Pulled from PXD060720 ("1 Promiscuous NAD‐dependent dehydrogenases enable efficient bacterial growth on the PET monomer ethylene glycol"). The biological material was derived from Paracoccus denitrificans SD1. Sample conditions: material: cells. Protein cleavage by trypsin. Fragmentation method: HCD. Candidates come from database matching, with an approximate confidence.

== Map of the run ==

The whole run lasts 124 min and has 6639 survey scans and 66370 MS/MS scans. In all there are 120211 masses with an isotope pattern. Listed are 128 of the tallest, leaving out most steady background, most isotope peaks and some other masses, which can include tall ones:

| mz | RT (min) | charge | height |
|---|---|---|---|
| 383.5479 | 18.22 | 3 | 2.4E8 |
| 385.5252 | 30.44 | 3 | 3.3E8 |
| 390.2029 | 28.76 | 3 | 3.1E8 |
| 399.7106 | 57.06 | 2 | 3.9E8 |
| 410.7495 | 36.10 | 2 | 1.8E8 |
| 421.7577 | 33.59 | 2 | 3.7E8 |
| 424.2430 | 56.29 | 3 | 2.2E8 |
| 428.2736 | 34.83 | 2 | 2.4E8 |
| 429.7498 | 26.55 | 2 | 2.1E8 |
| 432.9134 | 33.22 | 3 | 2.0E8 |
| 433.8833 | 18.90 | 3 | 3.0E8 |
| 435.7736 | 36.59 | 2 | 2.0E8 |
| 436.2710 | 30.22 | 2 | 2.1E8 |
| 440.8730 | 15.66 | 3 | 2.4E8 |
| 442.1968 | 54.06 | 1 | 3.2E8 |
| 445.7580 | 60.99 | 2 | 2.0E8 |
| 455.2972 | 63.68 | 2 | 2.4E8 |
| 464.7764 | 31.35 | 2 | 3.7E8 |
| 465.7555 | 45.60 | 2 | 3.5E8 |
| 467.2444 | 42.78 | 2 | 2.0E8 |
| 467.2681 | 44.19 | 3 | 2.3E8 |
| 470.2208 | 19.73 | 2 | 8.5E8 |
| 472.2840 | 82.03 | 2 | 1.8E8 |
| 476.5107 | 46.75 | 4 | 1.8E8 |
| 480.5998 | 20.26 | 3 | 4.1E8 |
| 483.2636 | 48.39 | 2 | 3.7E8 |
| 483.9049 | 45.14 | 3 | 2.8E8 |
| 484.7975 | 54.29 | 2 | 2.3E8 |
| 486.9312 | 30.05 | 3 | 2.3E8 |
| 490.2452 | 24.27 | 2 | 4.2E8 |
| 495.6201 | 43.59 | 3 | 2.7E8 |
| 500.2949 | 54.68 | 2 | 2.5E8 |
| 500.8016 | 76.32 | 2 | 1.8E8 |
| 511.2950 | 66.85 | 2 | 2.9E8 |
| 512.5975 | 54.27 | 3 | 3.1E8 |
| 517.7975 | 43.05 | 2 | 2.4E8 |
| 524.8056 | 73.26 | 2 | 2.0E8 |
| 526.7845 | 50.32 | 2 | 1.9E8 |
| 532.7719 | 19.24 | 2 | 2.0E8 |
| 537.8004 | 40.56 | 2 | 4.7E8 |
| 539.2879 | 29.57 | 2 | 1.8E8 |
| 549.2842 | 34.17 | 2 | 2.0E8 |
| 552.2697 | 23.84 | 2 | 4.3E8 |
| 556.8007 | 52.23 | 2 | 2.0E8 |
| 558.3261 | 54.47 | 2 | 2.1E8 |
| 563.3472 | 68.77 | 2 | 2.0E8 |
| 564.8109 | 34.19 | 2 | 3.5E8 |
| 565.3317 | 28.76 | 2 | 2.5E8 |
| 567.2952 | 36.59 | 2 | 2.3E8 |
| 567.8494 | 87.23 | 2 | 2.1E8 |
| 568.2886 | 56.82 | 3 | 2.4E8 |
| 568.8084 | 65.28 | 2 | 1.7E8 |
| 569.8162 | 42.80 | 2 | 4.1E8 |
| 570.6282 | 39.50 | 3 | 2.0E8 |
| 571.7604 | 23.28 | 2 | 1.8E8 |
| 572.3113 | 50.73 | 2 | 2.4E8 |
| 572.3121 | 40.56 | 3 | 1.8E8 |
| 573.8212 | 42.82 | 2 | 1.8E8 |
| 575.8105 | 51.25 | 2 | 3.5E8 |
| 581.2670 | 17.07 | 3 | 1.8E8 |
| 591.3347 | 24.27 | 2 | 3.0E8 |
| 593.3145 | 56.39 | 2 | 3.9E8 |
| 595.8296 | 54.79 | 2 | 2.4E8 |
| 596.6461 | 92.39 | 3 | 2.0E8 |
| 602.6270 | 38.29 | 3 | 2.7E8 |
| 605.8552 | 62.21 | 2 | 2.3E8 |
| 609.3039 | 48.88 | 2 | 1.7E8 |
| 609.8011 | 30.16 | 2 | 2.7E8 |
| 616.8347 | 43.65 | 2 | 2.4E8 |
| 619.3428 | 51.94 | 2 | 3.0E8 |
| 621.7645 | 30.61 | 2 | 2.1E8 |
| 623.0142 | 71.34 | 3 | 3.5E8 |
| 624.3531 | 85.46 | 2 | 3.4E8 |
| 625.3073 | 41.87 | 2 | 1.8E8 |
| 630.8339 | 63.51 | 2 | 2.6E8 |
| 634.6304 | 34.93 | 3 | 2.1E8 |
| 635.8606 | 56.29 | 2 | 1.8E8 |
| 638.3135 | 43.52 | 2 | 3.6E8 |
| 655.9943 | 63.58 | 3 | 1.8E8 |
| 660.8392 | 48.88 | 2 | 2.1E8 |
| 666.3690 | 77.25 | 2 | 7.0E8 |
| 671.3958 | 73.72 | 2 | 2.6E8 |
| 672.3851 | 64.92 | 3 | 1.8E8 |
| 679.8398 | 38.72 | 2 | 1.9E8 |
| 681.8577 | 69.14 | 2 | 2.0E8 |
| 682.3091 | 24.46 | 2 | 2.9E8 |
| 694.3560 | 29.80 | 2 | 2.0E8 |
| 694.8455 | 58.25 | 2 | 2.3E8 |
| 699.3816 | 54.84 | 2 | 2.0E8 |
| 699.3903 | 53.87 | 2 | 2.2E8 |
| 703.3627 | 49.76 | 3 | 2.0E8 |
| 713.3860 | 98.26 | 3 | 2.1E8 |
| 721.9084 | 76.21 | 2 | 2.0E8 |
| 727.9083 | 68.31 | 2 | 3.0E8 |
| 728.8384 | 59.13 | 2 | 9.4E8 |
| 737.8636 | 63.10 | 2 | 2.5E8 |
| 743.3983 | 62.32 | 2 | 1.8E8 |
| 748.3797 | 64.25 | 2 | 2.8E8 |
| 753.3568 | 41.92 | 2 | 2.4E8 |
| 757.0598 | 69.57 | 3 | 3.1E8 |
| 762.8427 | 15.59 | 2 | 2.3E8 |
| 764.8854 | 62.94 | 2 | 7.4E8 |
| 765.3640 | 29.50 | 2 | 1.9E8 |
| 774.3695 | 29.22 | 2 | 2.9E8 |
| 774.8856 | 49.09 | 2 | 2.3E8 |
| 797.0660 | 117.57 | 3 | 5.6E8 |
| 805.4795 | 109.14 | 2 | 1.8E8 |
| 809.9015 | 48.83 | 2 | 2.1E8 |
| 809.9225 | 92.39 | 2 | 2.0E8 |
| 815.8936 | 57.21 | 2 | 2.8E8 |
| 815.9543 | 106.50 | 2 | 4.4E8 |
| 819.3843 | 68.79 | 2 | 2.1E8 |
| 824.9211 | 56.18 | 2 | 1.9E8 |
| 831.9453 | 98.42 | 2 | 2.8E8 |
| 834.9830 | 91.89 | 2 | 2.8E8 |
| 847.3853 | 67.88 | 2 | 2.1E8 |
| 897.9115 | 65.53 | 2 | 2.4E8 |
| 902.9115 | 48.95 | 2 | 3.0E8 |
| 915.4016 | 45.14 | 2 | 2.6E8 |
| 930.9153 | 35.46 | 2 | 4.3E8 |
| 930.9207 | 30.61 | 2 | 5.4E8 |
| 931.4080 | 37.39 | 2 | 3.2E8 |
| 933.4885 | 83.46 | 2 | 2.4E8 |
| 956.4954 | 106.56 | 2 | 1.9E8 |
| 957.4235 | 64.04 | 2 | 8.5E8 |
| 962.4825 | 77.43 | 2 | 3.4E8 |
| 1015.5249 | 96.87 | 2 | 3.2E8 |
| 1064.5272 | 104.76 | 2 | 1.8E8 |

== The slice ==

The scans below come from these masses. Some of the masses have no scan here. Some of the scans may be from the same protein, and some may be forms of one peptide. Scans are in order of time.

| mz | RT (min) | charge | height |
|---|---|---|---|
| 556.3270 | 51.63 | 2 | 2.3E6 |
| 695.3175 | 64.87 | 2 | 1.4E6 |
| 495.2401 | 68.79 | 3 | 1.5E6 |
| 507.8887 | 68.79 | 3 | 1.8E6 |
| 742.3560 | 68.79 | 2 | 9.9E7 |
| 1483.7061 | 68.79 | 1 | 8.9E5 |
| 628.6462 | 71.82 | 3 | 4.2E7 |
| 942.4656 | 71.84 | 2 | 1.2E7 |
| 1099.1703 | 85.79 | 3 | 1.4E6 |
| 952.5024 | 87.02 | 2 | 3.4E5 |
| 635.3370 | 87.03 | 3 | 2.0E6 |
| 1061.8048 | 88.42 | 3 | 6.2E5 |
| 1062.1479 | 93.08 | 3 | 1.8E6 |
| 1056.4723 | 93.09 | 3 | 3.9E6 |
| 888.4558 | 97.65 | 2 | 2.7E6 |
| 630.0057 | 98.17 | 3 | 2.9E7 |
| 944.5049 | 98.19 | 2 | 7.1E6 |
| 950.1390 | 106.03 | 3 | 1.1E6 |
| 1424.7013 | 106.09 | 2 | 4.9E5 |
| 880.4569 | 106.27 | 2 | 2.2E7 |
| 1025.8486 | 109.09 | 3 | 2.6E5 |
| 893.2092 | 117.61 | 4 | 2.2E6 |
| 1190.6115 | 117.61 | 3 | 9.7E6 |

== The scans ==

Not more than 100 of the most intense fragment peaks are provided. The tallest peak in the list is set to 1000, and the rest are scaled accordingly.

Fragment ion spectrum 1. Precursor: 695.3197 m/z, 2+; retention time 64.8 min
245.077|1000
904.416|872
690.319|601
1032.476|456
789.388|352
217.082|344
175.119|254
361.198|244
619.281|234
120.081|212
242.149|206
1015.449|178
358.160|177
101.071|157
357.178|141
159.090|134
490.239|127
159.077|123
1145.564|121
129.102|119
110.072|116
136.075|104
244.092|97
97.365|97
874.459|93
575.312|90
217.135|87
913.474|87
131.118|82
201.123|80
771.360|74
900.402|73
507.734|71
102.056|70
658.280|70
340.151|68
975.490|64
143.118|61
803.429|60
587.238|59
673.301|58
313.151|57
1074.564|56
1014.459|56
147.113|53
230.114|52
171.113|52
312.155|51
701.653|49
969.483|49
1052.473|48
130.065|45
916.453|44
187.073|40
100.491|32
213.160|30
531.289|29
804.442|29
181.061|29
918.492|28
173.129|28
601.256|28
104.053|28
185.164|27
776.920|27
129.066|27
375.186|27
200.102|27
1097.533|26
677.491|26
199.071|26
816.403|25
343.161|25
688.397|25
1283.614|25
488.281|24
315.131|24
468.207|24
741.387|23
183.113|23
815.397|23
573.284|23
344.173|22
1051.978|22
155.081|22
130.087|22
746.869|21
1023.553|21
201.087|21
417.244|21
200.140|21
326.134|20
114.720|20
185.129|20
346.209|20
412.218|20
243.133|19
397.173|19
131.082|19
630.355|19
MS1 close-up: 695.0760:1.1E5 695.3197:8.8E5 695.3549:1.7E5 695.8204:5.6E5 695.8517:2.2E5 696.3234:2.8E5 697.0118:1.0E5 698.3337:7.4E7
Rank 1: DELQDVAEEWR
Probability: 99%
Peak assignments: {"101.071": "imm. Q", "102.056": "imm. E", "143.118": "VA-CO internal", "159.090": "imm. W", "171.113": "VA internal", "175.119": "y1", "201.087": "AE internal", "217.082": "a2", "242.149": "LQ internal", "243.133": "EL internal", "244.092": "QD internal", "245.077": "b2", "340.151": "b3-H2O", "343.161": "QDV internal", "344.173": "y2-NH3", "357.178": "LQD internal", "358.160": "b3", "361.198": "y2", "468.207": "b4-H2O", "490.239": "y3", "507.734": "y8-H2O++", "573.284": "y9++", "619.281": "y4", "673.301": "y5-NH3", "690.319": "y5", "771.360": "b7", "789.388": "y6", "900.402": "b8", "904.416": "y7", "1014.459": "y8-H2O", "1015.449": "y8-NH3", "1032.476": "y8", "1145.564": "y9"}

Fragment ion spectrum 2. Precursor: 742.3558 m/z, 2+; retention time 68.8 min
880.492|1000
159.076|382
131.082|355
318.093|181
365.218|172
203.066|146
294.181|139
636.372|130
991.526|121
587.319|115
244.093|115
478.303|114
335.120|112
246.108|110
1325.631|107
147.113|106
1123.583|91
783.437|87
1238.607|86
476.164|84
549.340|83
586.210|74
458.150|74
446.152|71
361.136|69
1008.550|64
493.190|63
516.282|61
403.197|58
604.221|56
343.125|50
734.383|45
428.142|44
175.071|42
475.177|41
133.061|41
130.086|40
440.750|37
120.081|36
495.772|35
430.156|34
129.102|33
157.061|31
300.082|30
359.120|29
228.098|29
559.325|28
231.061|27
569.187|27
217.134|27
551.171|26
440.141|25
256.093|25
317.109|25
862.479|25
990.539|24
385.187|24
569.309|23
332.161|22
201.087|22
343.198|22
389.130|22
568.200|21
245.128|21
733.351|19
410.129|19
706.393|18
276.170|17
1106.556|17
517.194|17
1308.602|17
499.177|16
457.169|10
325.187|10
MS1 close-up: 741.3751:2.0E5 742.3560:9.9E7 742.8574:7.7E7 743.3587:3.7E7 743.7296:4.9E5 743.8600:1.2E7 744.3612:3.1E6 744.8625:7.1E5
Rank 1: SASDDQPFSALAFK
Probability: 99%
Peak assignments: {"120.081": "imm. F", "129.102": "y1-H2O", "130.086": "y1-NH3", "131.082": "a2", "147.113": "y1", "159.076": "b2", "175.071": "SD-CO internal", "203.066": "SD internal", "217.134": "PF-CO internal", "228.098": "b3-H2O", "231.061": "DD internal", "244.093": "DQ internal", "245.128": "PF internal", "246.108": "b3", "276.170": "y2-H2O", "294.181": "y2", "300.082": "SDD-H2O internal", "318.093": "SDD internal", "332.161": "PFS internal", "343.125": "b4-H2O", "343.198": "SALA internal", "359.120": "DDQ internal", "361.136": "b4", "365.218": "y3", "389.130": "ASDD internal", "403.197": "PFSA internal", "440.750": "y8++", "446.152": "SDDQ internal", "458.150": "b5-H2O", "476.164": "b5", "478.303": "y4", "495.772": "y9-H2O++", "516.282": "PFSAL internal", "549.340": "y5", "586.210": "b6-H2O", "587.319": "PFSALA internal", "604.221": "b6", "636.372": "y6", "733.351": "p-H2O++", "783.437": "y7", "862.479": "y8-H2O", "880.492": "y8", "990.539": "y9-H2O", "991.526": "y9-NH3", "1008.550": "y9", "1106.556": "y10-NH3", "1123.583": "y10", "1238.607": "y11", "1308.602": "y12-NH3", "1325.631": "y12"}

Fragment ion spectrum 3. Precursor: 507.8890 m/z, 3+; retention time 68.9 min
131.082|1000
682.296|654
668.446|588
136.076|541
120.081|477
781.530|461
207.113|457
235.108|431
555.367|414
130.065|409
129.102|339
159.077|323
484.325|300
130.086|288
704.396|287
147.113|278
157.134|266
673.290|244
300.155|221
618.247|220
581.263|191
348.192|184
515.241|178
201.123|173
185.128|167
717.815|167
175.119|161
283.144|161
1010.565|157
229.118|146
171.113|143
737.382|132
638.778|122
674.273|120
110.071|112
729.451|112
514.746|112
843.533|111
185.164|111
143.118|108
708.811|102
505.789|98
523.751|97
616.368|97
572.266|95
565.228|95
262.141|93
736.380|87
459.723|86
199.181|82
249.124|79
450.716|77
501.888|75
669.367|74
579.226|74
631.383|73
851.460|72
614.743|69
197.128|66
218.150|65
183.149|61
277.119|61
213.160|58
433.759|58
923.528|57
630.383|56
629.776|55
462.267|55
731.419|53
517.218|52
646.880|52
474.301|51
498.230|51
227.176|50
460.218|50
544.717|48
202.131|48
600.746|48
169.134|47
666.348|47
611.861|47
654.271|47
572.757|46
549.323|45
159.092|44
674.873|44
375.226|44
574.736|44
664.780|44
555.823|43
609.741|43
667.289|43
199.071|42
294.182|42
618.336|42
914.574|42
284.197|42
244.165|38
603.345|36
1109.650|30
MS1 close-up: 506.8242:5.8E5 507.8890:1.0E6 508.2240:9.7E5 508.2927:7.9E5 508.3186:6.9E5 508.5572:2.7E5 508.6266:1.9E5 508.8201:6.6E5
Rank 1: unidentified

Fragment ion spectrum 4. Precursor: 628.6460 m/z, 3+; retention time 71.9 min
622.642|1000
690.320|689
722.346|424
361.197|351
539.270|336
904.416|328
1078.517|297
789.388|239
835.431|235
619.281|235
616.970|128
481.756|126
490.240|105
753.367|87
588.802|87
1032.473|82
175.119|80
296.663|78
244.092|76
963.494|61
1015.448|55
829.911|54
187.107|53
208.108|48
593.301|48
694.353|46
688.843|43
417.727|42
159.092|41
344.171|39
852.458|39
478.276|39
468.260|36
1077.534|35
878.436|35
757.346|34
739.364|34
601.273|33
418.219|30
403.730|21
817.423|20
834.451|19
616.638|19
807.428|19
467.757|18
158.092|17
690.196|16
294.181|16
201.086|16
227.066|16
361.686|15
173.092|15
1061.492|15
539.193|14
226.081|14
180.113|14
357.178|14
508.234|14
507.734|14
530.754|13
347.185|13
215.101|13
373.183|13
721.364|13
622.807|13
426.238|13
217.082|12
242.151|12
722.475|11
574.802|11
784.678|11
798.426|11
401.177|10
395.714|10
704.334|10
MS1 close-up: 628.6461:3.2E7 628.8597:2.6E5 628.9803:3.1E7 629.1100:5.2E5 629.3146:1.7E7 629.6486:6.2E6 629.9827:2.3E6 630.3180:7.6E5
Relative to scan 1, the neutral mass is about 494.29 Da heavier. Recurring here: that scan's y1, y2, y3, y4, y5, y6, y7 and y8. Moved by the same mass: that scan's b3 to 852.458 (b7 here).
Rank 1: QPIRDELQDVAEEWR
Probability: 99%
Peak assignments: {"158.092": "y1-NH3", "159.092": "imm. W", "173.092": "AE-CO internal", "175.119": "y1", "187.107": "DV-CO internal", "201.086": "AE internal", "208.108": "b2-H2O", "215.101": "DV internal", "242.151": "LQ internal", "244.092": "QD internal", "296.663": "b5-H2O++", "344.171": "y2-NH3", "357.178": "LQD internal", "361.197": "y2", "401.177": "RDE internal", "417.727": "b7-H2O++", "418.219": "b7-NH3++", "478.276": "b4-NH3", "481.756": "b8-H2O++", "490.240": "y3", "507.734": "y8-H2O++", "508.234": "y8-H2O++ 13C", "539.270": "b9-H2O++", "588.802": "b10-H2O++", "593.301": "b5-NH3", "601.273": "y4-H2O", "619.281": "y4", "622.642": "p-H2O+++", "688.843": "b12-H2O++", "690.320": "y5", "721.364": "b6-H2O", "722.346": "b6-NH3", "753.367": "b13-H2O++", "789.388": "y6", "829.911": "y13++", "834.451": "b7-H2O", "835.431": "b7-NH3", "852.458": "b7", "878.436": "y14++", "904.416": "y7", "963.494": "b8-NH3", "1015.448": "y8-NH3", "1032.473": "y8", "1077.534": "b9-H2O", "1078.517": "b9-NH3"}

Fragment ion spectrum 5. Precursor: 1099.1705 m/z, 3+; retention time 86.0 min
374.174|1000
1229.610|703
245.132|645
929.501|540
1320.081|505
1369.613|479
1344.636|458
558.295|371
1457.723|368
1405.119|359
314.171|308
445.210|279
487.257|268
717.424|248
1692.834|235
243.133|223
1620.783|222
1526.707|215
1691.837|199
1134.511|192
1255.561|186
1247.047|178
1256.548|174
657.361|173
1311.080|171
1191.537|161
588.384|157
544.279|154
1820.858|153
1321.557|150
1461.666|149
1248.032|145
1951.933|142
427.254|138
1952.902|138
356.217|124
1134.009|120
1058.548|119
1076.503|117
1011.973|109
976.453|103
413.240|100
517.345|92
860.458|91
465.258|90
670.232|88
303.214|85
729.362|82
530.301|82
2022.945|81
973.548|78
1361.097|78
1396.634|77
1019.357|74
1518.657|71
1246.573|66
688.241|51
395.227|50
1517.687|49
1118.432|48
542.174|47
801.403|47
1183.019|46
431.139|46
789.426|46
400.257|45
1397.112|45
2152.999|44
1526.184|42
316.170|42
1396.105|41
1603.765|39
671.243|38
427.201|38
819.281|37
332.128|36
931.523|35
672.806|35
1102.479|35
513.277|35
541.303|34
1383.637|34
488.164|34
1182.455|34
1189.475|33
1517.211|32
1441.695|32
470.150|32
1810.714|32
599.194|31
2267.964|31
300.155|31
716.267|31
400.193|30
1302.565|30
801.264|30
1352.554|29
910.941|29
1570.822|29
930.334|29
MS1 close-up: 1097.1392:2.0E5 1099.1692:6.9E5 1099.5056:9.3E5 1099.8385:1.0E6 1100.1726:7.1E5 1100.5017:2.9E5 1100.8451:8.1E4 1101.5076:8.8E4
Rank 1: MIELAVEQDDEAMEAYLDGNEPDEATLRK
Probability: 99%
Peak assignments: {"243.133": "IE internal", "245.132": "b2", "300.155": "AVE internal", "303.214": "y2", "314.171": "ELA internal", "332.128": "EAM internal", "356.217": "IEL internal", "374.174": "b3", "413.240": "ELAV internal", "427.254": "IELA internal", "431.139": "DDEA internal", "465.258": "y8++", "487.257": "b4", "488.164": "EQDD internal", "517.345": "y4", "530.301": "a5", "558.295": "b5", "588.384": "y5", "657.361": "b6", "717.424": "y6", "729.362": "y13++", "910.941": "y16++", "929.501": "y8", "976.453": "y17++", "1011.973": "y18++", "1058.548": "y9", "1076.503": "y19++", "1134.009": "y20++", "1134.511": "y20++ 13C", "1183.019": "y21-NH3++", "1191.537": "y21++", "1229.610": "y11", "1247.047": "y22-NH3++", "1255.561": "y22++", "1256.548": "b11-NH3", "1311.080": "y23-H2O++", "1320.081": "y23++", "1344.636": "y12", "1361.097": "y24-NH3++", "1369.613": "y24++", "1396.105": "y25-H2O++", "1396.634": "y25-NH3++", "1405.119": "y25++", "1457.723": "y13", "1461.666": "y26++", "1517.687": "y27-NH3++", "1526.184": "y27++", "1603.765": "y14-NH3", "1620.783": "y14", "1691.837": "y15", "1692.834": "y15 13C", "1820.858": "y16", "1951.933": "y17", "2022.945": "y18"}

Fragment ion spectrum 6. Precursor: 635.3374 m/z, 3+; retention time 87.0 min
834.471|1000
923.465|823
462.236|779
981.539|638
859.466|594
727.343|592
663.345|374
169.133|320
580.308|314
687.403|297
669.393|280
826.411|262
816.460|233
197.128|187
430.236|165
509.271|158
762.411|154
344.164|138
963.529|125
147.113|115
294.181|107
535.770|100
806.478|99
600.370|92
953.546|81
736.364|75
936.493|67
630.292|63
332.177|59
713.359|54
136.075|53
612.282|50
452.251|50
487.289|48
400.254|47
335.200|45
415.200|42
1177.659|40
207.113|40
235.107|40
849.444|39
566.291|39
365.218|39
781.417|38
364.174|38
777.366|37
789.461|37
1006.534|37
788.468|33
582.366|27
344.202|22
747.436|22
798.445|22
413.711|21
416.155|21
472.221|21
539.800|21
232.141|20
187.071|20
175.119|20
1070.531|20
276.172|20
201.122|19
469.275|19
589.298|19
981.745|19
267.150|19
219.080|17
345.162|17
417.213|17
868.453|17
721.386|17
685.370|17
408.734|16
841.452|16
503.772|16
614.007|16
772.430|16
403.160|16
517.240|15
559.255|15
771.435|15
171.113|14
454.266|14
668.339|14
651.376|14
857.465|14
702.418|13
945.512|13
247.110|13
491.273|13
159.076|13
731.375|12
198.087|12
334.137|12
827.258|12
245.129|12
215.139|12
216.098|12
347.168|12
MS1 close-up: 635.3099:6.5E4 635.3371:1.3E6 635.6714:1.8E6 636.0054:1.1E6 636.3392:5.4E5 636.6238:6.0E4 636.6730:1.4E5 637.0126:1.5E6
Rank 1: KGTLSLSFFPVM(+15.99)AGSAFK
Probability: 99%
Peak assignments: {"147.113": "y1", "159.076": "GT internal", "169.133": "PV-CO internal", "197.128": "PV internal", "198.087": "AGS-H2O internal", "201.122": "LS internal", "207.113": "SF-CO internal", "215.139": "TL internal", "216.098": "AGS internal", "219.080": "M(+15.99)A internal", "235.107": "SF internal", "245.129": "FP internal", "247.110": "VM(+15.99) internal", "276.172": "y2-H2O", "294.181": "y2", "332.177": "y7-CH4SO++", "335.200": "b7-H2O++", "344.164": "PVM(+15.99) internal", "344.202": "b7++", "364.174": "y7++", "365.218": "y3", "400.254": "b4", "408.734": "b8-H2O++", "413.711": "y8++", "415.200": "PVM(+15.99)A internal", "430.236": "y9-CH4SO++", "452.251": "y4", "462.236": "y9++", "469.275": "b5-H2O", "472.221": "PVM(+15.99)AG internal", "487.289": "b5", "491.273": "b9++", "503.772": "y10-CH4SO++", "509.271": "y5", "535.770": "y10++", "539.800": "b10++", "559.255": "PVM(+15.99)AGS internal", "580.308": "y6", "600.370": "b6", "614.007": "p-CH4SO+++", "663.345": "y7-CH4SO", "669.393": "b7-H2O", "687.403": "b7", "727.343": "y7", "762.411": "y8-CH4SO", "806.478": "a8", "816.460": "b8-H2O", "826.411": "y8", "834.471": "b8", "859.466": "y9-CH4SO", "923.465": "y9", "953.546": "a9", "963.529": "b9-H2O", "981.539": "b9", "1006.534": "y10-CH4SO", "1070.531": "y10", "1177.659": "b11"}

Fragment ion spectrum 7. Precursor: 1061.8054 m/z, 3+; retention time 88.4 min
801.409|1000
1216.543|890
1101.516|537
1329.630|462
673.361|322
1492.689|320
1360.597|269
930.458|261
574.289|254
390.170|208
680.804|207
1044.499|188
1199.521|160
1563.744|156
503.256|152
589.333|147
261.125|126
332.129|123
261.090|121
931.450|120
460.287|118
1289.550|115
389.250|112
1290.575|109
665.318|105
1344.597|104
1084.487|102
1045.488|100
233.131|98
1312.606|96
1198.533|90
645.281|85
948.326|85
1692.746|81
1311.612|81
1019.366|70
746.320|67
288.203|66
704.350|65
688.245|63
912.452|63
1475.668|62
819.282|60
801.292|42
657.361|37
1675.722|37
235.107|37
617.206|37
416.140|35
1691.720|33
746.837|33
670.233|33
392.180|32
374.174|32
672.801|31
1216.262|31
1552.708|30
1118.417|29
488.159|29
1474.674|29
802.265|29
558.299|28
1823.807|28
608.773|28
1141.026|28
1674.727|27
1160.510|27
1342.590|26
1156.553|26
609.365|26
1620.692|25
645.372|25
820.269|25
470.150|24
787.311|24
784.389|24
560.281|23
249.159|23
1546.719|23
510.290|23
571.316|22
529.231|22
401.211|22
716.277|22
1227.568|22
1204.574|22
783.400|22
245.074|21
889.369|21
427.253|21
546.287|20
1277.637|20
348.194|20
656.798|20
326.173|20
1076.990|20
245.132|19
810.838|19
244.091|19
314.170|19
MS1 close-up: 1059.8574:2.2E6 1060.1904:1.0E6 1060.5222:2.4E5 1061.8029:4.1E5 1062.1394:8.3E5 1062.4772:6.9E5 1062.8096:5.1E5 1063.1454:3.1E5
Rank 1: M(+15.99)IELAVEQDDEAMEAYLDGNEPDEATLR
Probability: 99%
Peak assignments: {"233.131": "a2", "235.107": "AY internal", "244.091": "QD internal", "261.090": "ME internal", "261.125": "b2", "288.203": "y2", "314.170": "ELA internal", "326.173": "b3-CH4SO", "332.129": "EAM internal", "348.194": "AYL internal", "389.250": "y3", "390.170": "b3", "392.180": "YLD internal", "401.211": "y7++", "416.140": "DGNE internal", "427.253": "IELA internal", "460.287": "y4", "488.159": "EQDD internal", "503.256": "b4", "510.290": "b5-CH4SO", "571.316": "y5-H2O", "574.289": "b5", "589.333": "y5", "608.773": "y11++", "656.798": "y12-NH3++", "665.318": "y12++", "673.361": "b6", "704.350": "y6", "746.837": "y13++", "783.400": "y7-H2O", "784.389": "b7-H2O", "801.409": "y7", "912.452": "b8-H2O", "930.458": "b8", "1044.499": "y9", "1045.488": "b9", "1084.487": "y10-NH3", "1101.516": "y10", "1160.510": "b10", "1198.533": "y11-H2O", "1199.521": "y11-NH3", "1216.543": "y11", "1289.550": "b11", "1311.612": "y12-H2O", "1312.606": "y12-NH3", "1329.630": "y12", "1342.590": "b12-H2O", "1360.597": "b12", "1474.674": "y13-H2O", "1475.668": "y13-NH3", "1492.689": "y13", "1546.719": "y14-NH3", "1563.744": "y14", "1620.692": "b14", "1675.722": "y15-NH3", "1691.720": "b15", "1692.746": "y15", "1823.807": "y16"}

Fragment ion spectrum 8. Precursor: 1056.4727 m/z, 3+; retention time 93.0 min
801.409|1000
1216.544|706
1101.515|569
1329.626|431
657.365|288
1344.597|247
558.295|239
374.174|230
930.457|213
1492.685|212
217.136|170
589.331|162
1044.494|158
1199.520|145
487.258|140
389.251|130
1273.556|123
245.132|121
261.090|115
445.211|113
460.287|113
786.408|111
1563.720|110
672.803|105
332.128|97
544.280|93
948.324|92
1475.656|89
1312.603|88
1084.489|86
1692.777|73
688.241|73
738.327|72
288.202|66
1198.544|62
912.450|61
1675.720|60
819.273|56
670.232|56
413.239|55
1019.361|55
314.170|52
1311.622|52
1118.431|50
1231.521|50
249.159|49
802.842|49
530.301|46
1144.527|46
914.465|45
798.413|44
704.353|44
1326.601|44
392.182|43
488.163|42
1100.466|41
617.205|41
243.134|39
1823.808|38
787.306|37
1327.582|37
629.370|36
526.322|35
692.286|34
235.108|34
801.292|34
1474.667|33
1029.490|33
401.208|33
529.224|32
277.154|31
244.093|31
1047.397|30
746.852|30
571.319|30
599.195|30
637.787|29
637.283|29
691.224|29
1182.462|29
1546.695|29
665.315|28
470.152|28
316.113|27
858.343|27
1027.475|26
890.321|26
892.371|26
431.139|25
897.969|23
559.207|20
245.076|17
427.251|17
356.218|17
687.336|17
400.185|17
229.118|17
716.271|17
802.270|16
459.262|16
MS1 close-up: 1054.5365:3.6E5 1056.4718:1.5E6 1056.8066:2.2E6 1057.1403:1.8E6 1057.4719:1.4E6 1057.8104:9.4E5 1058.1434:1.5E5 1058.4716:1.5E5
Against scan 7, the neutral mass is about 16.00 Da lighter. Shared peaks include that scan's y11, y12, y12++, y13, y13++, y14, y15 and y16. Moved by the same mass: scan 7's b2 to 245.132, b3 to 374.174, b4 to 487.258, b5 to 558.295, b6 to 657.365.
Rank 1: MIELAVEQDDEAMEAYLDGNEPDEATLR
Probability: 99%
Peak assignments: {"217.136": "a2", "229.118": "VE internal", "235.108": "AY internal", "243.134": "IE internal", "244.093": "QD internal", "245.076": "DE internal", "245.132": "b2", "249.159": "YL-CO internal", "261.090": "ME internal", "277.154": "YL internal", "288.202": "y2", "314.170": "ELA internal", "316.113": "DEA internal", "332.128": "EAM internal", "356.218": "IEL internal", "374.174": "b3", "389.251": "y3", "392.182": "YLD internal", "400.185": "LDGN internal", "401.208": "y7++", "413.239": "ELAV internal", "431.139": "DDEA internal", "459.262": "a4", "460.287": "y4", "487.258": "b4", "488.163": "EQDD internal", "530.301": "a5", "558.295": "b5", "571.319": "y5-H2O", "589.331": "y5", "629.370": "a6", "657.365": "b6", "665.315": "y12++", "687.336": "y6-NH3", "704.353": "y6", "746.852": "y13++", "786.408": "b7", "801.409": "y7", "912.450": "y8-H2O", "914.465": "b8", "930.457": "y8", "1027.475": "y9-NH3", "1029.490": "b9", "1044.494": "y9", "1084.489": "y10-NH3", "1101.515": "y10", "1144.527": "b10", "1199.520": "y11-NH3", "1216.544": "y11", "1273.556": "b11", "1311.622": "y12-H2O", "1312.603": "y12-NH3", "1327.582": "b12-NH3", "1329.626": "y12", "1344.597": "b12", "1474.667": "y13-H2O", "1492.685": "y13", "1546.695": "y14-NH3", "1563.720": "y14", "1675.720": "b15", "1692.777": "y15", "1823.808": "y16"}

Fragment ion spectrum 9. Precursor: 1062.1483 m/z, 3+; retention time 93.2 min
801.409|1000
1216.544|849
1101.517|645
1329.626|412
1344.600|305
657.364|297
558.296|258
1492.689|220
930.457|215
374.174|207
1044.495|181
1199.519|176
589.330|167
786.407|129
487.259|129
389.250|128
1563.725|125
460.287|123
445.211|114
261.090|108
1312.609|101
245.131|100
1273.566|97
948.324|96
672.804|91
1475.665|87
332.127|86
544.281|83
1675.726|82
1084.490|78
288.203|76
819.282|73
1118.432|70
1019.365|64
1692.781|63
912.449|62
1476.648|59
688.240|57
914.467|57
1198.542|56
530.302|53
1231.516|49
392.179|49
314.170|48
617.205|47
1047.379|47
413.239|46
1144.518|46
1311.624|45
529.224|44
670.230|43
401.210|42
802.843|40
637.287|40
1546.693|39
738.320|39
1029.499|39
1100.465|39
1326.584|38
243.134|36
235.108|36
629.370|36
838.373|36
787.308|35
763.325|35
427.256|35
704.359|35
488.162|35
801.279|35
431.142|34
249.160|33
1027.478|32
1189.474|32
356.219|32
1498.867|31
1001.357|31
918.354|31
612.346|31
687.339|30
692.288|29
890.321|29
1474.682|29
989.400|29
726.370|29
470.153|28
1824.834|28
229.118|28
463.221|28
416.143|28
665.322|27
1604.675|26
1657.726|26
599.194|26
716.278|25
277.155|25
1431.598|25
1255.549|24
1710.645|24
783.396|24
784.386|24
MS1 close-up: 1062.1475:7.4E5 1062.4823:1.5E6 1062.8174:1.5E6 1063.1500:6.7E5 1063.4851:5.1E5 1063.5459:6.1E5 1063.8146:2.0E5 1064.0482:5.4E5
Rank 1: MIELAVEQDDEAM(+15.99)EAYLDGNEPDEATLR at M+1
Probability: 90%
Peak assignments: {"229.118": "VE internal", "235.108": "AY internal", "243.134": "IE internal", "245.131": "b2", "249.160": "YL-CO internal", "277.155": "YL internal", "288.203": "y2", "314.170": "ELA internal", "356.219": "IEL internal", "374.174": "b3", "389.250": "y3", "392.179": "YLD internal", "401.210": "y7++", "413.239": "ELAV internal", "416.143": "DGNE internal", "427.256": "IELA internal", "431.142": "DDEA internal", "460.287": "y4", "463.221": "AYLD internal", "487.259": "b4", "488.162": "EQDD internal", "530.302": "a5", "558.296": "b5", "589.330": "y5", "629.370": "a6", "657.364": "b6", "665.322": "y12++", "687.339": "y6-NH3", "704.359": "y6", "783.396": "y7-H2O", "784.386": "y7-NH3", "786.407": "b7", "801.409": "y7", "838.373": "y15-NH3++", "912.449": "y8-H2O", "914.467": "b8", "930.457": "y8", "1027.478": "y9-NH3", "1029.499": "b9", "1044.495": "y9", "1084.490": "y10-NH3", "1101.517": "y10", "1144.518": "b10", "1198.542": "y11-H2O", "1216.544": "y11", "1255.549": "b11-H2O", "1273.566": "b11", "1311.624": "y12-H2O", "1312.609": "y12-NH3", "1326.584": "b12-H2O", "1329.626": "y12", "1344.600": "b12", "1474.682": "y13-H2O", "1475.665": "y13-NH3", "1492.689": "y13", "1546.693": "y14-NH3", "1563.725": "y14", "1692.781": "y15"}

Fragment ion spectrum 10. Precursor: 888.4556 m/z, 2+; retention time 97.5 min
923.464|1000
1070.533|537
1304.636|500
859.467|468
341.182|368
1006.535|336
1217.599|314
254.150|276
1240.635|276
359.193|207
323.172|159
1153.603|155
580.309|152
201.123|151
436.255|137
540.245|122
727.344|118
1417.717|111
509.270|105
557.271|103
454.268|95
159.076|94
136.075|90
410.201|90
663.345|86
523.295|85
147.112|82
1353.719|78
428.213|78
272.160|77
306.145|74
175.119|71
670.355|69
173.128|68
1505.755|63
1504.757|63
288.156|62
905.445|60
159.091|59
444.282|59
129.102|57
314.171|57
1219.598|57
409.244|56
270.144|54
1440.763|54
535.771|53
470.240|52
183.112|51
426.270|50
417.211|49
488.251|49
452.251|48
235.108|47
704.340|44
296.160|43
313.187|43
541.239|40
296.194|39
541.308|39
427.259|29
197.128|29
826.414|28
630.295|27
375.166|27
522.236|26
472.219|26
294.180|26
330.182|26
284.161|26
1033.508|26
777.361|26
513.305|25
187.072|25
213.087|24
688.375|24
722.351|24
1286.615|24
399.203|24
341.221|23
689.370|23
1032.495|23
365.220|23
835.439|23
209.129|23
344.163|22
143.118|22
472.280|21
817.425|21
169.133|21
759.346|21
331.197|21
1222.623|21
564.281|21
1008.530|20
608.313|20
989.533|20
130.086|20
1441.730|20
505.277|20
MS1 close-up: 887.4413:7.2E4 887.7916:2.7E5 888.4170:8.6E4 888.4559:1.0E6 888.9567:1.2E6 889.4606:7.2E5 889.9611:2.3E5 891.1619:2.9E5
Relative to scan 6, the neutral mass is about 128.09 Da lighter. The peaks in common include scan 6's y4, y5, y6, y7, y8, y9, y10 and y10++. Shifted by that mass: that scan's b4 to 272.160 (b3 here), b5 to 359.193 (b4 here), b6 to 472.280 (b5 here).
Rank 1: GTLSLSFFPVM(+15.99)AGSAFK
Probability: 99%
Peak assignments: {"129.102": "y1-H2O", "130.086": "y1-NH3", "147.112": "y1", "159.076": "b2", "169.133": "PV-CO internal", "173.128": "LS-CO internal", "183.112": "LS-H2O internal", "197.128": "PV internal", "201.123": "LS internal", "235.108": "SF internal", "254.150": "b3-H2O", "270.144": "SLS-H2O internal", "272.160": "b3", "288.156": "SLS internal", "294.180": "y2", "306.145": "SAF internal", "331.197": "a4", "341.182": "b4-H2O", "344.163": "PVM(+15.99) internal", "359.193": "b4", "365.220": "y3", "444.282": "a5", "452.251": "y4", "454.268": "b5-H2O", "472.219": "PVM(+15.99)AG internal", "472.280": "b5", "509.270": "y5", "535.771": "y10++", "580.309": "y6", "663.345": "y7-CH4SO", "727.344": "y7", "826.414": "y8", "835.439": "b8-H2O", "859.467": "y9-CH4SO", "905.445": "y9-H2O", "923.464": "y9", "1006.535": "y10-CH4SO", "1070.533": "y10", "1153.603": "y11-CH4SO", "1217.599": "y11", "1240.635": "y12-CH4SO", "1286.615": "y12-H2O", "1304.636": "y12", "1353.719": "y13-CH4SO", "1417.717": "y13", "1504.757": "y14", "1505.755": "y14 13C"}

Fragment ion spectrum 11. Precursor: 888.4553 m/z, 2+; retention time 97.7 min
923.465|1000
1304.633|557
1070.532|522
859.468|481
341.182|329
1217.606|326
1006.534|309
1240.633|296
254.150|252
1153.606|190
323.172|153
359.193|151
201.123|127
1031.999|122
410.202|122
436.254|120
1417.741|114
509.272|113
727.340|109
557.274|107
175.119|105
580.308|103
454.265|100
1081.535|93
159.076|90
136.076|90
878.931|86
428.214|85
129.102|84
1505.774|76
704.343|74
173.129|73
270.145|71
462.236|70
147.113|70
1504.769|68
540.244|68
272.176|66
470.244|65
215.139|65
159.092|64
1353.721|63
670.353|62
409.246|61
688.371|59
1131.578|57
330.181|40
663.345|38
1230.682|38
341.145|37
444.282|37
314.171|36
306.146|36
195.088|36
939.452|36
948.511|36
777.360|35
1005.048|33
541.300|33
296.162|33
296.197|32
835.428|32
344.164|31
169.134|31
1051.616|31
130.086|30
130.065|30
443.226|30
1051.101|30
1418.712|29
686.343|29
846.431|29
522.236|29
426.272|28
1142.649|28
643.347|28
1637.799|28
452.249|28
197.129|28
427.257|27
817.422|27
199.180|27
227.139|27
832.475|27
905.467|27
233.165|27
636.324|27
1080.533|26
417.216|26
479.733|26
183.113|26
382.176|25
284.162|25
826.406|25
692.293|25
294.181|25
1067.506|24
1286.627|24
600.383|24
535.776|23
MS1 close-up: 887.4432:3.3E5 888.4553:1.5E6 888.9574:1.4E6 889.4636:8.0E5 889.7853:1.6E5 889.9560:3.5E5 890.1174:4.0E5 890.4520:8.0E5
Same precursor as scan 10 and at about the same time. Shared peaks include scan 10's y6, y7, y8, y9, y10, y10++, y11 and y12.
Rank 1: GTLSLSFFPVM(+15.99)AGSAFK
Probability: 99%
Peak assignments: {"129.102": "y1-H2O", "130.086": "y1-NH3", "147.113": "y1", "159.076": "b2", "169.134": "PV-CO internal", "173.129": "LS-CO internal", "183.113": "LS-H2O internal", "197.129": "PV internal", "201.123": "LS internal", "215.139": "TL internal", "254.150": "b3-H2O", "294.181": "y2", "306.146": "SAF internal", "341.182": "b4-H2O", "344.164": "PVM(+15.99) internal", "359.193": "b4", "382.176": "SFF internal", "452.249": "y4", "454.265": "b5-H2O", "462.236": "y9++", "509.272": "y5", "535.776": "y10++", "541.300": "b6-H2O", "580.308": "y6", "663.345": "y7-CH4SO", "688.371": "b7-H2O", "727.340": "y7", "826.406": "y8", "835.428": "b8-H2O", "859.468": "y9-CH4SO", "923.465": "y9", "1006.534": "y10-CH4SO", "1070.532": "y10", "1153.606": "y11-CH4SO", "1217.606": "y11", "1240.633": "y12-CH4SO", "1286.627": "y12-H2O", "1304.633": "y12", "1353.721": "y13-CH4SO"}

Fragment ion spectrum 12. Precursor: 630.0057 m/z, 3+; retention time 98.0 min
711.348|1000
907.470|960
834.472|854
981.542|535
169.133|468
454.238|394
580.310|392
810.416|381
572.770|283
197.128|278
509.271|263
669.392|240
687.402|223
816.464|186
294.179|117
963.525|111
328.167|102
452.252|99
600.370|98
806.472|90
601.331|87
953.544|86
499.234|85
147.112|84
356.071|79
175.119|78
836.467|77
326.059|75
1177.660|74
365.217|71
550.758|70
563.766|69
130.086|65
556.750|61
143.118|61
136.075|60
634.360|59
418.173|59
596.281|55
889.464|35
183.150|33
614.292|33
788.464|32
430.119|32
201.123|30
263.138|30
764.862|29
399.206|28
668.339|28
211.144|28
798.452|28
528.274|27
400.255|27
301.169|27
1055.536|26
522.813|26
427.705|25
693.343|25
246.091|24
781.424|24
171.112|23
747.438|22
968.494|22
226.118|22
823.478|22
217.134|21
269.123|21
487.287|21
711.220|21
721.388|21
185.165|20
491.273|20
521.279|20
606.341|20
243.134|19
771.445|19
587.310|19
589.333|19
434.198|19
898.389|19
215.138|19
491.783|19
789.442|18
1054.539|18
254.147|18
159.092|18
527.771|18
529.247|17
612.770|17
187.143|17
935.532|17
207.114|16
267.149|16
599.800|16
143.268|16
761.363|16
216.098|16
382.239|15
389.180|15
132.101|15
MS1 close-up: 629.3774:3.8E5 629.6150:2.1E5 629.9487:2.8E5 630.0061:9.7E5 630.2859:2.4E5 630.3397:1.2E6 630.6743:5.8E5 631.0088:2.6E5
Relative to scan 6, the neutral mass is about 16.00 Da lighter. Shared peaks include that scan's b9++, b11, y1, y2, y3, y4, y5 and y6. Moved by the same mass, divided by the ion's charge: scan 6's y7 to 711.348, y8 to 810.416, y9 to 907.470, y9++ to 454.238, y10 to 1054.539.
Rank 1: KGTLSLSFFPVMAGSAFK
Probability: 99%
Peak assignments: {"130.086": "y1-NH3", "147.112": "y1", "169.133": "PV-CO internal", "187.143": "TL-CO internal", "197.128": "PV internal", "201.123": "LS internal", "215.138": "TL internal", "216.098": "AGS internal", "294.179": "y2", "328.167": "PVM internal", "365.217": "y3", "399.206": "PVMA internal", "400.255": "b4", "452.252": "y4", "454.238": "y9++", "487.287": "b5", "491.273": "b9++", "509.271": "y5", "527.771": "y10++", "580.310": "y6", "587.310": "y17+++", "589.333": "b11++", "600.370": "b6", "669.392": "b7-H2O", "687.402": "b7", "693.343": "y7-H2O", "711.348": "y7", "806.472": "a8", "810.416": "y8", "816.464": "b8-H2O", "834.472": "b8", "889.464": "y9-H2O", "907.470": "y9", "953.544": "a9", "963.525": "b9-H2O", "981.542": "b9", "1054.539": "y10", "1177.660": "b11"}

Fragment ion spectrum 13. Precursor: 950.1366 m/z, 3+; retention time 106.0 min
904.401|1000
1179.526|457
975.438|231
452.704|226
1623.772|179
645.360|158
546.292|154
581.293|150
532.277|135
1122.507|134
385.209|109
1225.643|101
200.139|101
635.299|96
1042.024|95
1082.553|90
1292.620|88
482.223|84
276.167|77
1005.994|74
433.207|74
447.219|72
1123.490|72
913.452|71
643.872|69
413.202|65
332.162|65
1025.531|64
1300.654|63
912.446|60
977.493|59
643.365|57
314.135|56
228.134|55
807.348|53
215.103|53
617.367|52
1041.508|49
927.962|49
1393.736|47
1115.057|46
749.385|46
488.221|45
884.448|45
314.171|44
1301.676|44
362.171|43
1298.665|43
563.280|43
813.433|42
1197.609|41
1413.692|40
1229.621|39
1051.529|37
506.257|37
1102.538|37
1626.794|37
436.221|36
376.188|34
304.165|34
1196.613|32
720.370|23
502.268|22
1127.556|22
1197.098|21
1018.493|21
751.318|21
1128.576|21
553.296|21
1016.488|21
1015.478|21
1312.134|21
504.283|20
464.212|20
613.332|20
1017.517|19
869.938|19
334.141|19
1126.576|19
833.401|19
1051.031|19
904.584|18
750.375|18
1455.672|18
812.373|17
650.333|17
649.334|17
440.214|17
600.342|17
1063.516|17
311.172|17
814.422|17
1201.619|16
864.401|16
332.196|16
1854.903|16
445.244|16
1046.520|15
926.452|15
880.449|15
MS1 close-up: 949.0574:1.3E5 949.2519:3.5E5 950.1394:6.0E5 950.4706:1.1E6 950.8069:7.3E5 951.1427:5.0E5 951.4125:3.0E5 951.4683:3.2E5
Rank 1: AVVDFLPAPTDVPAYLGFAPGDETETR
Probability: 98%
Peak assignments: {"215.103": "VD internal", "276.167": "y2", "314.135": "PTD internal", "314.171": "VVD internal", "332.162": "PAY internal", "362.171": "VDF internal", "376.188": "DFL internal", "385.209": "b4", "413.202": "PTDV internal", "445.244": "PAYL internal", "452.704": "y8++", "482.223": "PAPTD internal", "488.221": "y9++", "502.268": "PAYLG internal", "504.283": "a5", "506.257": "y4", "532.277": "b5", "581.293": "PAPTDV internal", "617.367": "a6", "635.299": "y5", "645.360": "b6", "649.334": "PAYLGF internal", "807.348": "y7", "904.401": "y8", "975.438": "y9", "1018.493": "y19++", "1102.538": "y21++", "1122.507": "y10", "1126.576": "b11", "1179.526": "y11", "1225.643": "b12", "1292.620": "y12", "1393.736": "b14", "1455.672": "y13", "1623.772": "y15"}

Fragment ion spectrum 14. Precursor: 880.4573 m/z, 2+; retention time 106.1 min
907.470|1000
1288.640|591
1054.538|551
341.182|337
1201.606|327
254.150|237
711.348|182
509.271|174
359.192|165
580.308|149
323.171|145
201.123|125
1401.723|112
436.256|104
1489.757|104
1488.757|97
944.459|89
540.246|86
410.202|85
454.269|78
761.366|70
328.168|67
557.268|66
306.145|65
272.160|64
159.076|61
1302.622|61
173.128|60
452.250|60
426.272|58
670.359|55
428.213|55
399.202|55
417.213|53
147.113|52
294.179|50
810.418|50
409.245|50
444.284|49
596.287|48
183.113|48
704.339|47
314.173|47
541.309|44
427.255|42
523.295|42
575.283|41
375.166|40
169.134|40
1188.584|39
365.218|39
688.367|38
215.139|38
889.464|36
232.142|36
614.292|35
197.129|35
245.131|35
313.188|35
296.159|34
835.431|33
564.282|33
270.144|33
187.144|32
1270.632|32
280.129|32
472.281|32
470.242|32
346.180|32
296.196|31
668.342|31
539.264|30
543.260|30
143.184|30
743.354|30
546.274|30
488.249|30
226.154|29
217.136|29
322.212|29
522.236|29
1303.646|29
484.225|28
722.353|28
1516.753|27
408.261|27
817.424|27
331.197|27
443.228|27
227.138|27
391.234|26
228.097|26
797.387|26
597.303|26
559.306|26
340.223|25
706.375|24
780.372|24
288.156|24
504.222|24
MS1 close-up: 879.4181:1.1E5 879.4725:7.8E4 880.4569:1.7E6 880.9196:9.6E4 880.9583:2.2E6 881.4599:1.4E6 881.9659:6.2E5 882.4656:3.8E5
Compared with scan 11, the neutral mass is about 16.00 Da lighter. Shared peaks include scan 11's b2, b4, y1, y2, y4, y5 and y6. Shifted by that mass: that scan's y7 to 711.348, y8 to 810.418, y9 to 907.470, y10 to 1054.538, y11 to 1201.606.
Rank 1: GTLSLSFFPVMAGSAFK
Probability: 99%
Peak assignments: {"147.113": "y1", "159.076": "b2", "169.134": "PV-CO internal", "173.128": "LS-CO internal", "183.113": "LS-H2O internal", "187.144": "TL-CO internal", "197.129": "PV internal", "201.123": "LS internal", "215.139": "TL internal", "254.150": "b3-H2O", "270.144": "SLS-H2O internal", "272.160": "b3", "288.156": "SLS internal", "294.179": "y2", "306.145": "SAF internal", "328.168": "PVM internal", "331.197": "a4", "341.182": "b4-H2O", "359.192": "b4", "365.218": "y3", "399.202": "PVMA internal", "444.284": "a5", "452.250": "y4", "454.269": "b5-H2O", "472.281": "b5", "509.271": "y5", "543.260": "PVMAGS internal", "559.306": "b6", "580.308": "y6", "688.367": "b7-H2O", "706.375": "b7", "711.348": "y7", "810.418": "y8", "835.431": "b8-H2O", "889.464": "y9-H2O", "907.470": "y9", "1054.538": "y10", "1201.606": "y11", "1270.632": "y12-H2O", "1288.640": "y12", "1401.723": "y13", "1488.757": "y14", "1489.757": "y14 13C"}

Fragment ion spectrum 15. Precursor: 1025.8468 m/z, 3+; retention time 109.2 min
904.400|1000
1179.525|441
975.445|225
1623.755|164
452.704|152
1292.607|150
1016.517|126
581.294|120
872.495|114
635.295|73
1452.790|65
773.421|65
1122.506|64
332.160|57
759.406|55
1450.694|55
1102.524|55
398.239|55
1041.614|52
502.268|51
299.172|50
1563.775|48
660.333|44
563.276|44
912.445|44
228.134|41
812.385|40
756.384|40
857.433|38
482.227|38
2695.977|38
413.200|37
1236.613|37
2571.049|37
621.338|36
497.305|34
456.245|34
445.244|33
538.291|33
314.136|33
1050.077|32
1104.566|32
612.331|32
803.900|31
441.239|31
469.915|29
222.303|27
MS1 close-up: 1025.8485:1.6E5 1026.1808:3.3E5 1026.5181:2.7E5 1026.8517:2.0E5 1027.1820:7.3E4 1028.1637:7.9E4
Relative to scan 13, this peptide measures about 227.13 Da heavier. The peaks in common include scan 13's y8, y8++, y9, y10, y11, y12, y15 and y21++. Shifted by that mass: that scan's b4 to 612.331 (b6 here), b5 to 759.406 (b7 here), b6 to 872.495 (b8 here), b12 to 1452.790 (b14 here).
Rank 1: LNAVVDFLPAPTDVPAYLGFAPGDETETR
Probability: 99%
Peak assignments: {"228.134": "b2", "299.172": "b3", "314.136": "PTD internal", "332.160": "PAY internal", "398.239": "b4", "413.200": "PTDV internal", "445.244": "PAYL internal", "452.704": "y8++", "482.227": "PAPTD internal", "497.305": "b5", "502.268": "PAYLG internal", "581.294": "PAPTDV internal", "612.331": "b6", "635.295": "y5", "759.406": "b7", "812.385": "y15++", "872.495": "b8", "904.400": "y8", "975.445": "y9", "1102.524": "y21++", "1122.506": "y10", "1179.525": "y11", "1292.607": "y12", "1452.790": "b14", "1623.755": "y15"}

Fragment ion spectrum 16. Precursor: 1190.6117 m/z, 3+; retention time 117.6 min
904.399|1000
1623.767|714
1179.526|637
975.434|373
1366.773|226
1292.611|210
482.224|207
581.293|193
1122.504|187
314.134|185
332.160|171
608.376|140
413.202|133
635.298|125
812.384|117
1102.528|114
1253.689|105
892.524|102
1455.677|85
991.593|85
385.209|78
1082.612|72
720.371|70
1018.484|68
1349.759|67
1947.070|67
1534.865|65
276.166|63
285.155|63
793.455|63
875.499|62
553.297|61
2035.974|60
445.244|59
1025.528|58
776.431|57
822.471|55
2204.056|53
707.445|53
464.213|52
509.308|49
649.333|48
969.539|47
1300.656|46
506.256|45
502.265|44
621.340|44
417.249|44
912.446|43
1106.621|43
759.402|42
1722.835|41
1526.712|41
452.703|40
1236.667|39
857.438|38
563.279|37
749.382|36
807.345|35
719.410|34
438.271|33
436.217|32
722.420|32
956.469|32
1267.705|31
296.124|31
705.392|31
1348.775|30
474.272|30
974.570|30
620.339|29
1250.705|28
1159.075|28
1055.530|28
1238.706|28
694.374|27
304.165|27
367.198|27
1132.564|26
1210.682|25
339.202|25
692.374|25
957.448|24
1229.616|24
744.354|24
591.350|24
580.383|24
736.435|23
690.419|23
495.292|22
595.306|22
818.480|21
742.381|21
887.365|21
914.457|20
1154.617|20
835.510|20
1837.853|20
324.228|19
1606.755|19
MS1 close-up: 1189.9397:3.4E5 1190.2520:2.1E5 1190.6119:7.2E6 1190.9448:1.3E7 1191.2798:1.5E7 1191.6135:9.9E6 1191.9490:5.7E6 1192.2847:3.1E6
Compared with scan 15, this peptide measures about 494.29 Da heavier. The peaks in common include that scan's y8++, y9, y10, y11, y12, y15, y15++ and y21++. Shifted by that mass: that scan's b2 to 722.420 (b7 here), b3 to 793.455 (b8 here), b4 to 892.524 (b9 here), b5 to 991.593 (b10 here), b6 to 1106.621 (b11 here).
Rank 1: GVQPLLNAVVDFLPAPTDVPAYLGFAPGDETETR
Probability: 99%
Peak assignments: {"276.166": "y2", "285.155": "b3", "296.124": "PTD-H2O internal", "314.134": "PTD internal", "324.228": "PLL internal", "332.160": "PAY internal", "339.202": "QPL internal", "367.198": "PAPT internal", "385.209": "AVVD internal", "413.202": "PTDV internal", "438.271": "VQPL internal", "445.244": "PAYL internal", "452.703": "y8++", "482.224": "PAPTD internal", "495.292": "b5", "502.265": "PAYLG internal", "506.256": "y4", "509.308": "PLLNA internal", "580.383": "a6", "581.293": "PAPTDV internal", "591.350": "b6-NH3", "608.376": "b6", "635.298": "y5", "649.333": "PAYLGF internal", "705.392": "b7-NH3", "722.420": "b7", "776.431": "b8-NH3", "793.455": "b8", "807.345": "y7", "812.384": "y15++", "875.499": "b9-NH3", "887.365": "y8-NH3", "892.524": "b9", "904.399": "y8", "974.570": "b10-NH3", "975.434": "y9", "991.593": "b10", "1018.484": "y19++", "1102.528": "y21++", "1106.621": "b11", "1122.504": "y10", "1159.075": "y22++", "1179.526": "y11", "1236.667": "b12-NH3", "1253.689": "b12", "1292.611": "y12", "1366.773": "b13", "1455.677": "y13", "1526.712": "y14", "1534.865": "b15", "1623.767": "y15", "1722.835": "y16", "1837.853": "y17", "1947.070": "b19", "2035.974": "y19", "2204.056": "y21"}

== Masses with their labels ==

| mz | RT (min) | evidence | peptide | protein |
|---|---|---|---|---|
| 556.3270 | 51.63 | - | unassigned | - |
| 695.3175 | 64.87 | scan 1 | DELQDVAEEWR | fusA |
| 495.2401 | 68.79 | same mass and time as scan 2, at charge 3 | SASDDQPFSALAFK | fusA |
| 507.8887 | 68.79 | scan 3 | unassigned | - |
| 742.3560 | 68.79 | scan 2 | SASDDQPFSALAFK | fusA |
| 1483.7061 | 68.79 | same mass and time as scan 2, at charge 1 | SASDDQPFSALAFK | fusA |
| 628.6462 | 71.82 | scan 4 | QPIRDELQDVAEEWR | fusA |
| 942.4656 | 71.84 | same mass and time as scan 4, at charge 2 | QPIRDELQDVAEEWR | fusA |
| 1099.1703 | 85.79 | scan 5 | MIELAVEQDDEAMEAYLDGNEPDEATLRK | fusA |
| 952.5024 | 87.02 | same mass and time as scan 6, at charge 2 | KGTLSLSFFPVM(+15.99)AGSAFK | fusA |
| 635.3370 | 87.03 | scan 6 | KGTLSLSFFPVM(+15.99)AGSAFK | fusA |
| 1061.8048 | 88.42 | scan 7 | M(+15.99)IELAVEQDDEAMEAYLDGNEPDEATLR | fusA |
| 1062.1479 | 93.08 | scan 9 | MIELAVEQDDEAM(+15.99)EAYLDGNEPDEATLR at M+1 | fusA |
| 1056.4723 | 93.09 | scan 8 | MIELAVEQDDEAMEAYLDGNEPDEATLR | fusA |
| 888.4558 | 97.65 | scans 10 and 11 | GTLSLSFFPVM(+15.99)AGSAFK | fusA |
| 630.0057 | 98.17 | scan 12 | KGTLSLSFFPVMAGSAFK | fusA |
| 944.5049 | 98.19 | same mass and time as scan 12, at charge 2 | KGTLSLSFFPVMAGSAFK | fusA |
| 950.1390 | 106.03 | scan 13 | AVVDFLPAPTDVPAYLGFAPGDETETR | fusA |
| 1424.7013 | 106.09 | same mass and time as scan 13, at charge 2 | AVVDFLPAPTDVPAYLGFAPGDETETR | fusA |
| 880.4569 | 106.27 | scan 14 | GTLSLSFFPVMAGSAFK | fusA |
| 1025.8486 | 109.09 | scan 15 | LNAVVDFLPAPTDVPAYLGFAPGDETETR | fusA |
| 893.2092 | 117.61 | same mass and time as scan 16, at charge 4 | GVQPLLNAVVDFLPAPTDVPAYLGFAPGDETETR | fusA |
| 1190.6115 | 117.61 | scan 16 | GVQPLLNAVVDFLPAPTDVPAYLGFAPGDETETR | fusA |

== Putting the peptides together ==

- Scans 1, 2, 4, 5, 6, 7, 8, 9, 10, 11, 12, 13, 14, 15 and 16: 10 peptides of Elongation factor G (fusA, A1B023). These scans cover residues 211-225, 228-256, 260-277, 280-313 and 318-331 of its 707 residues.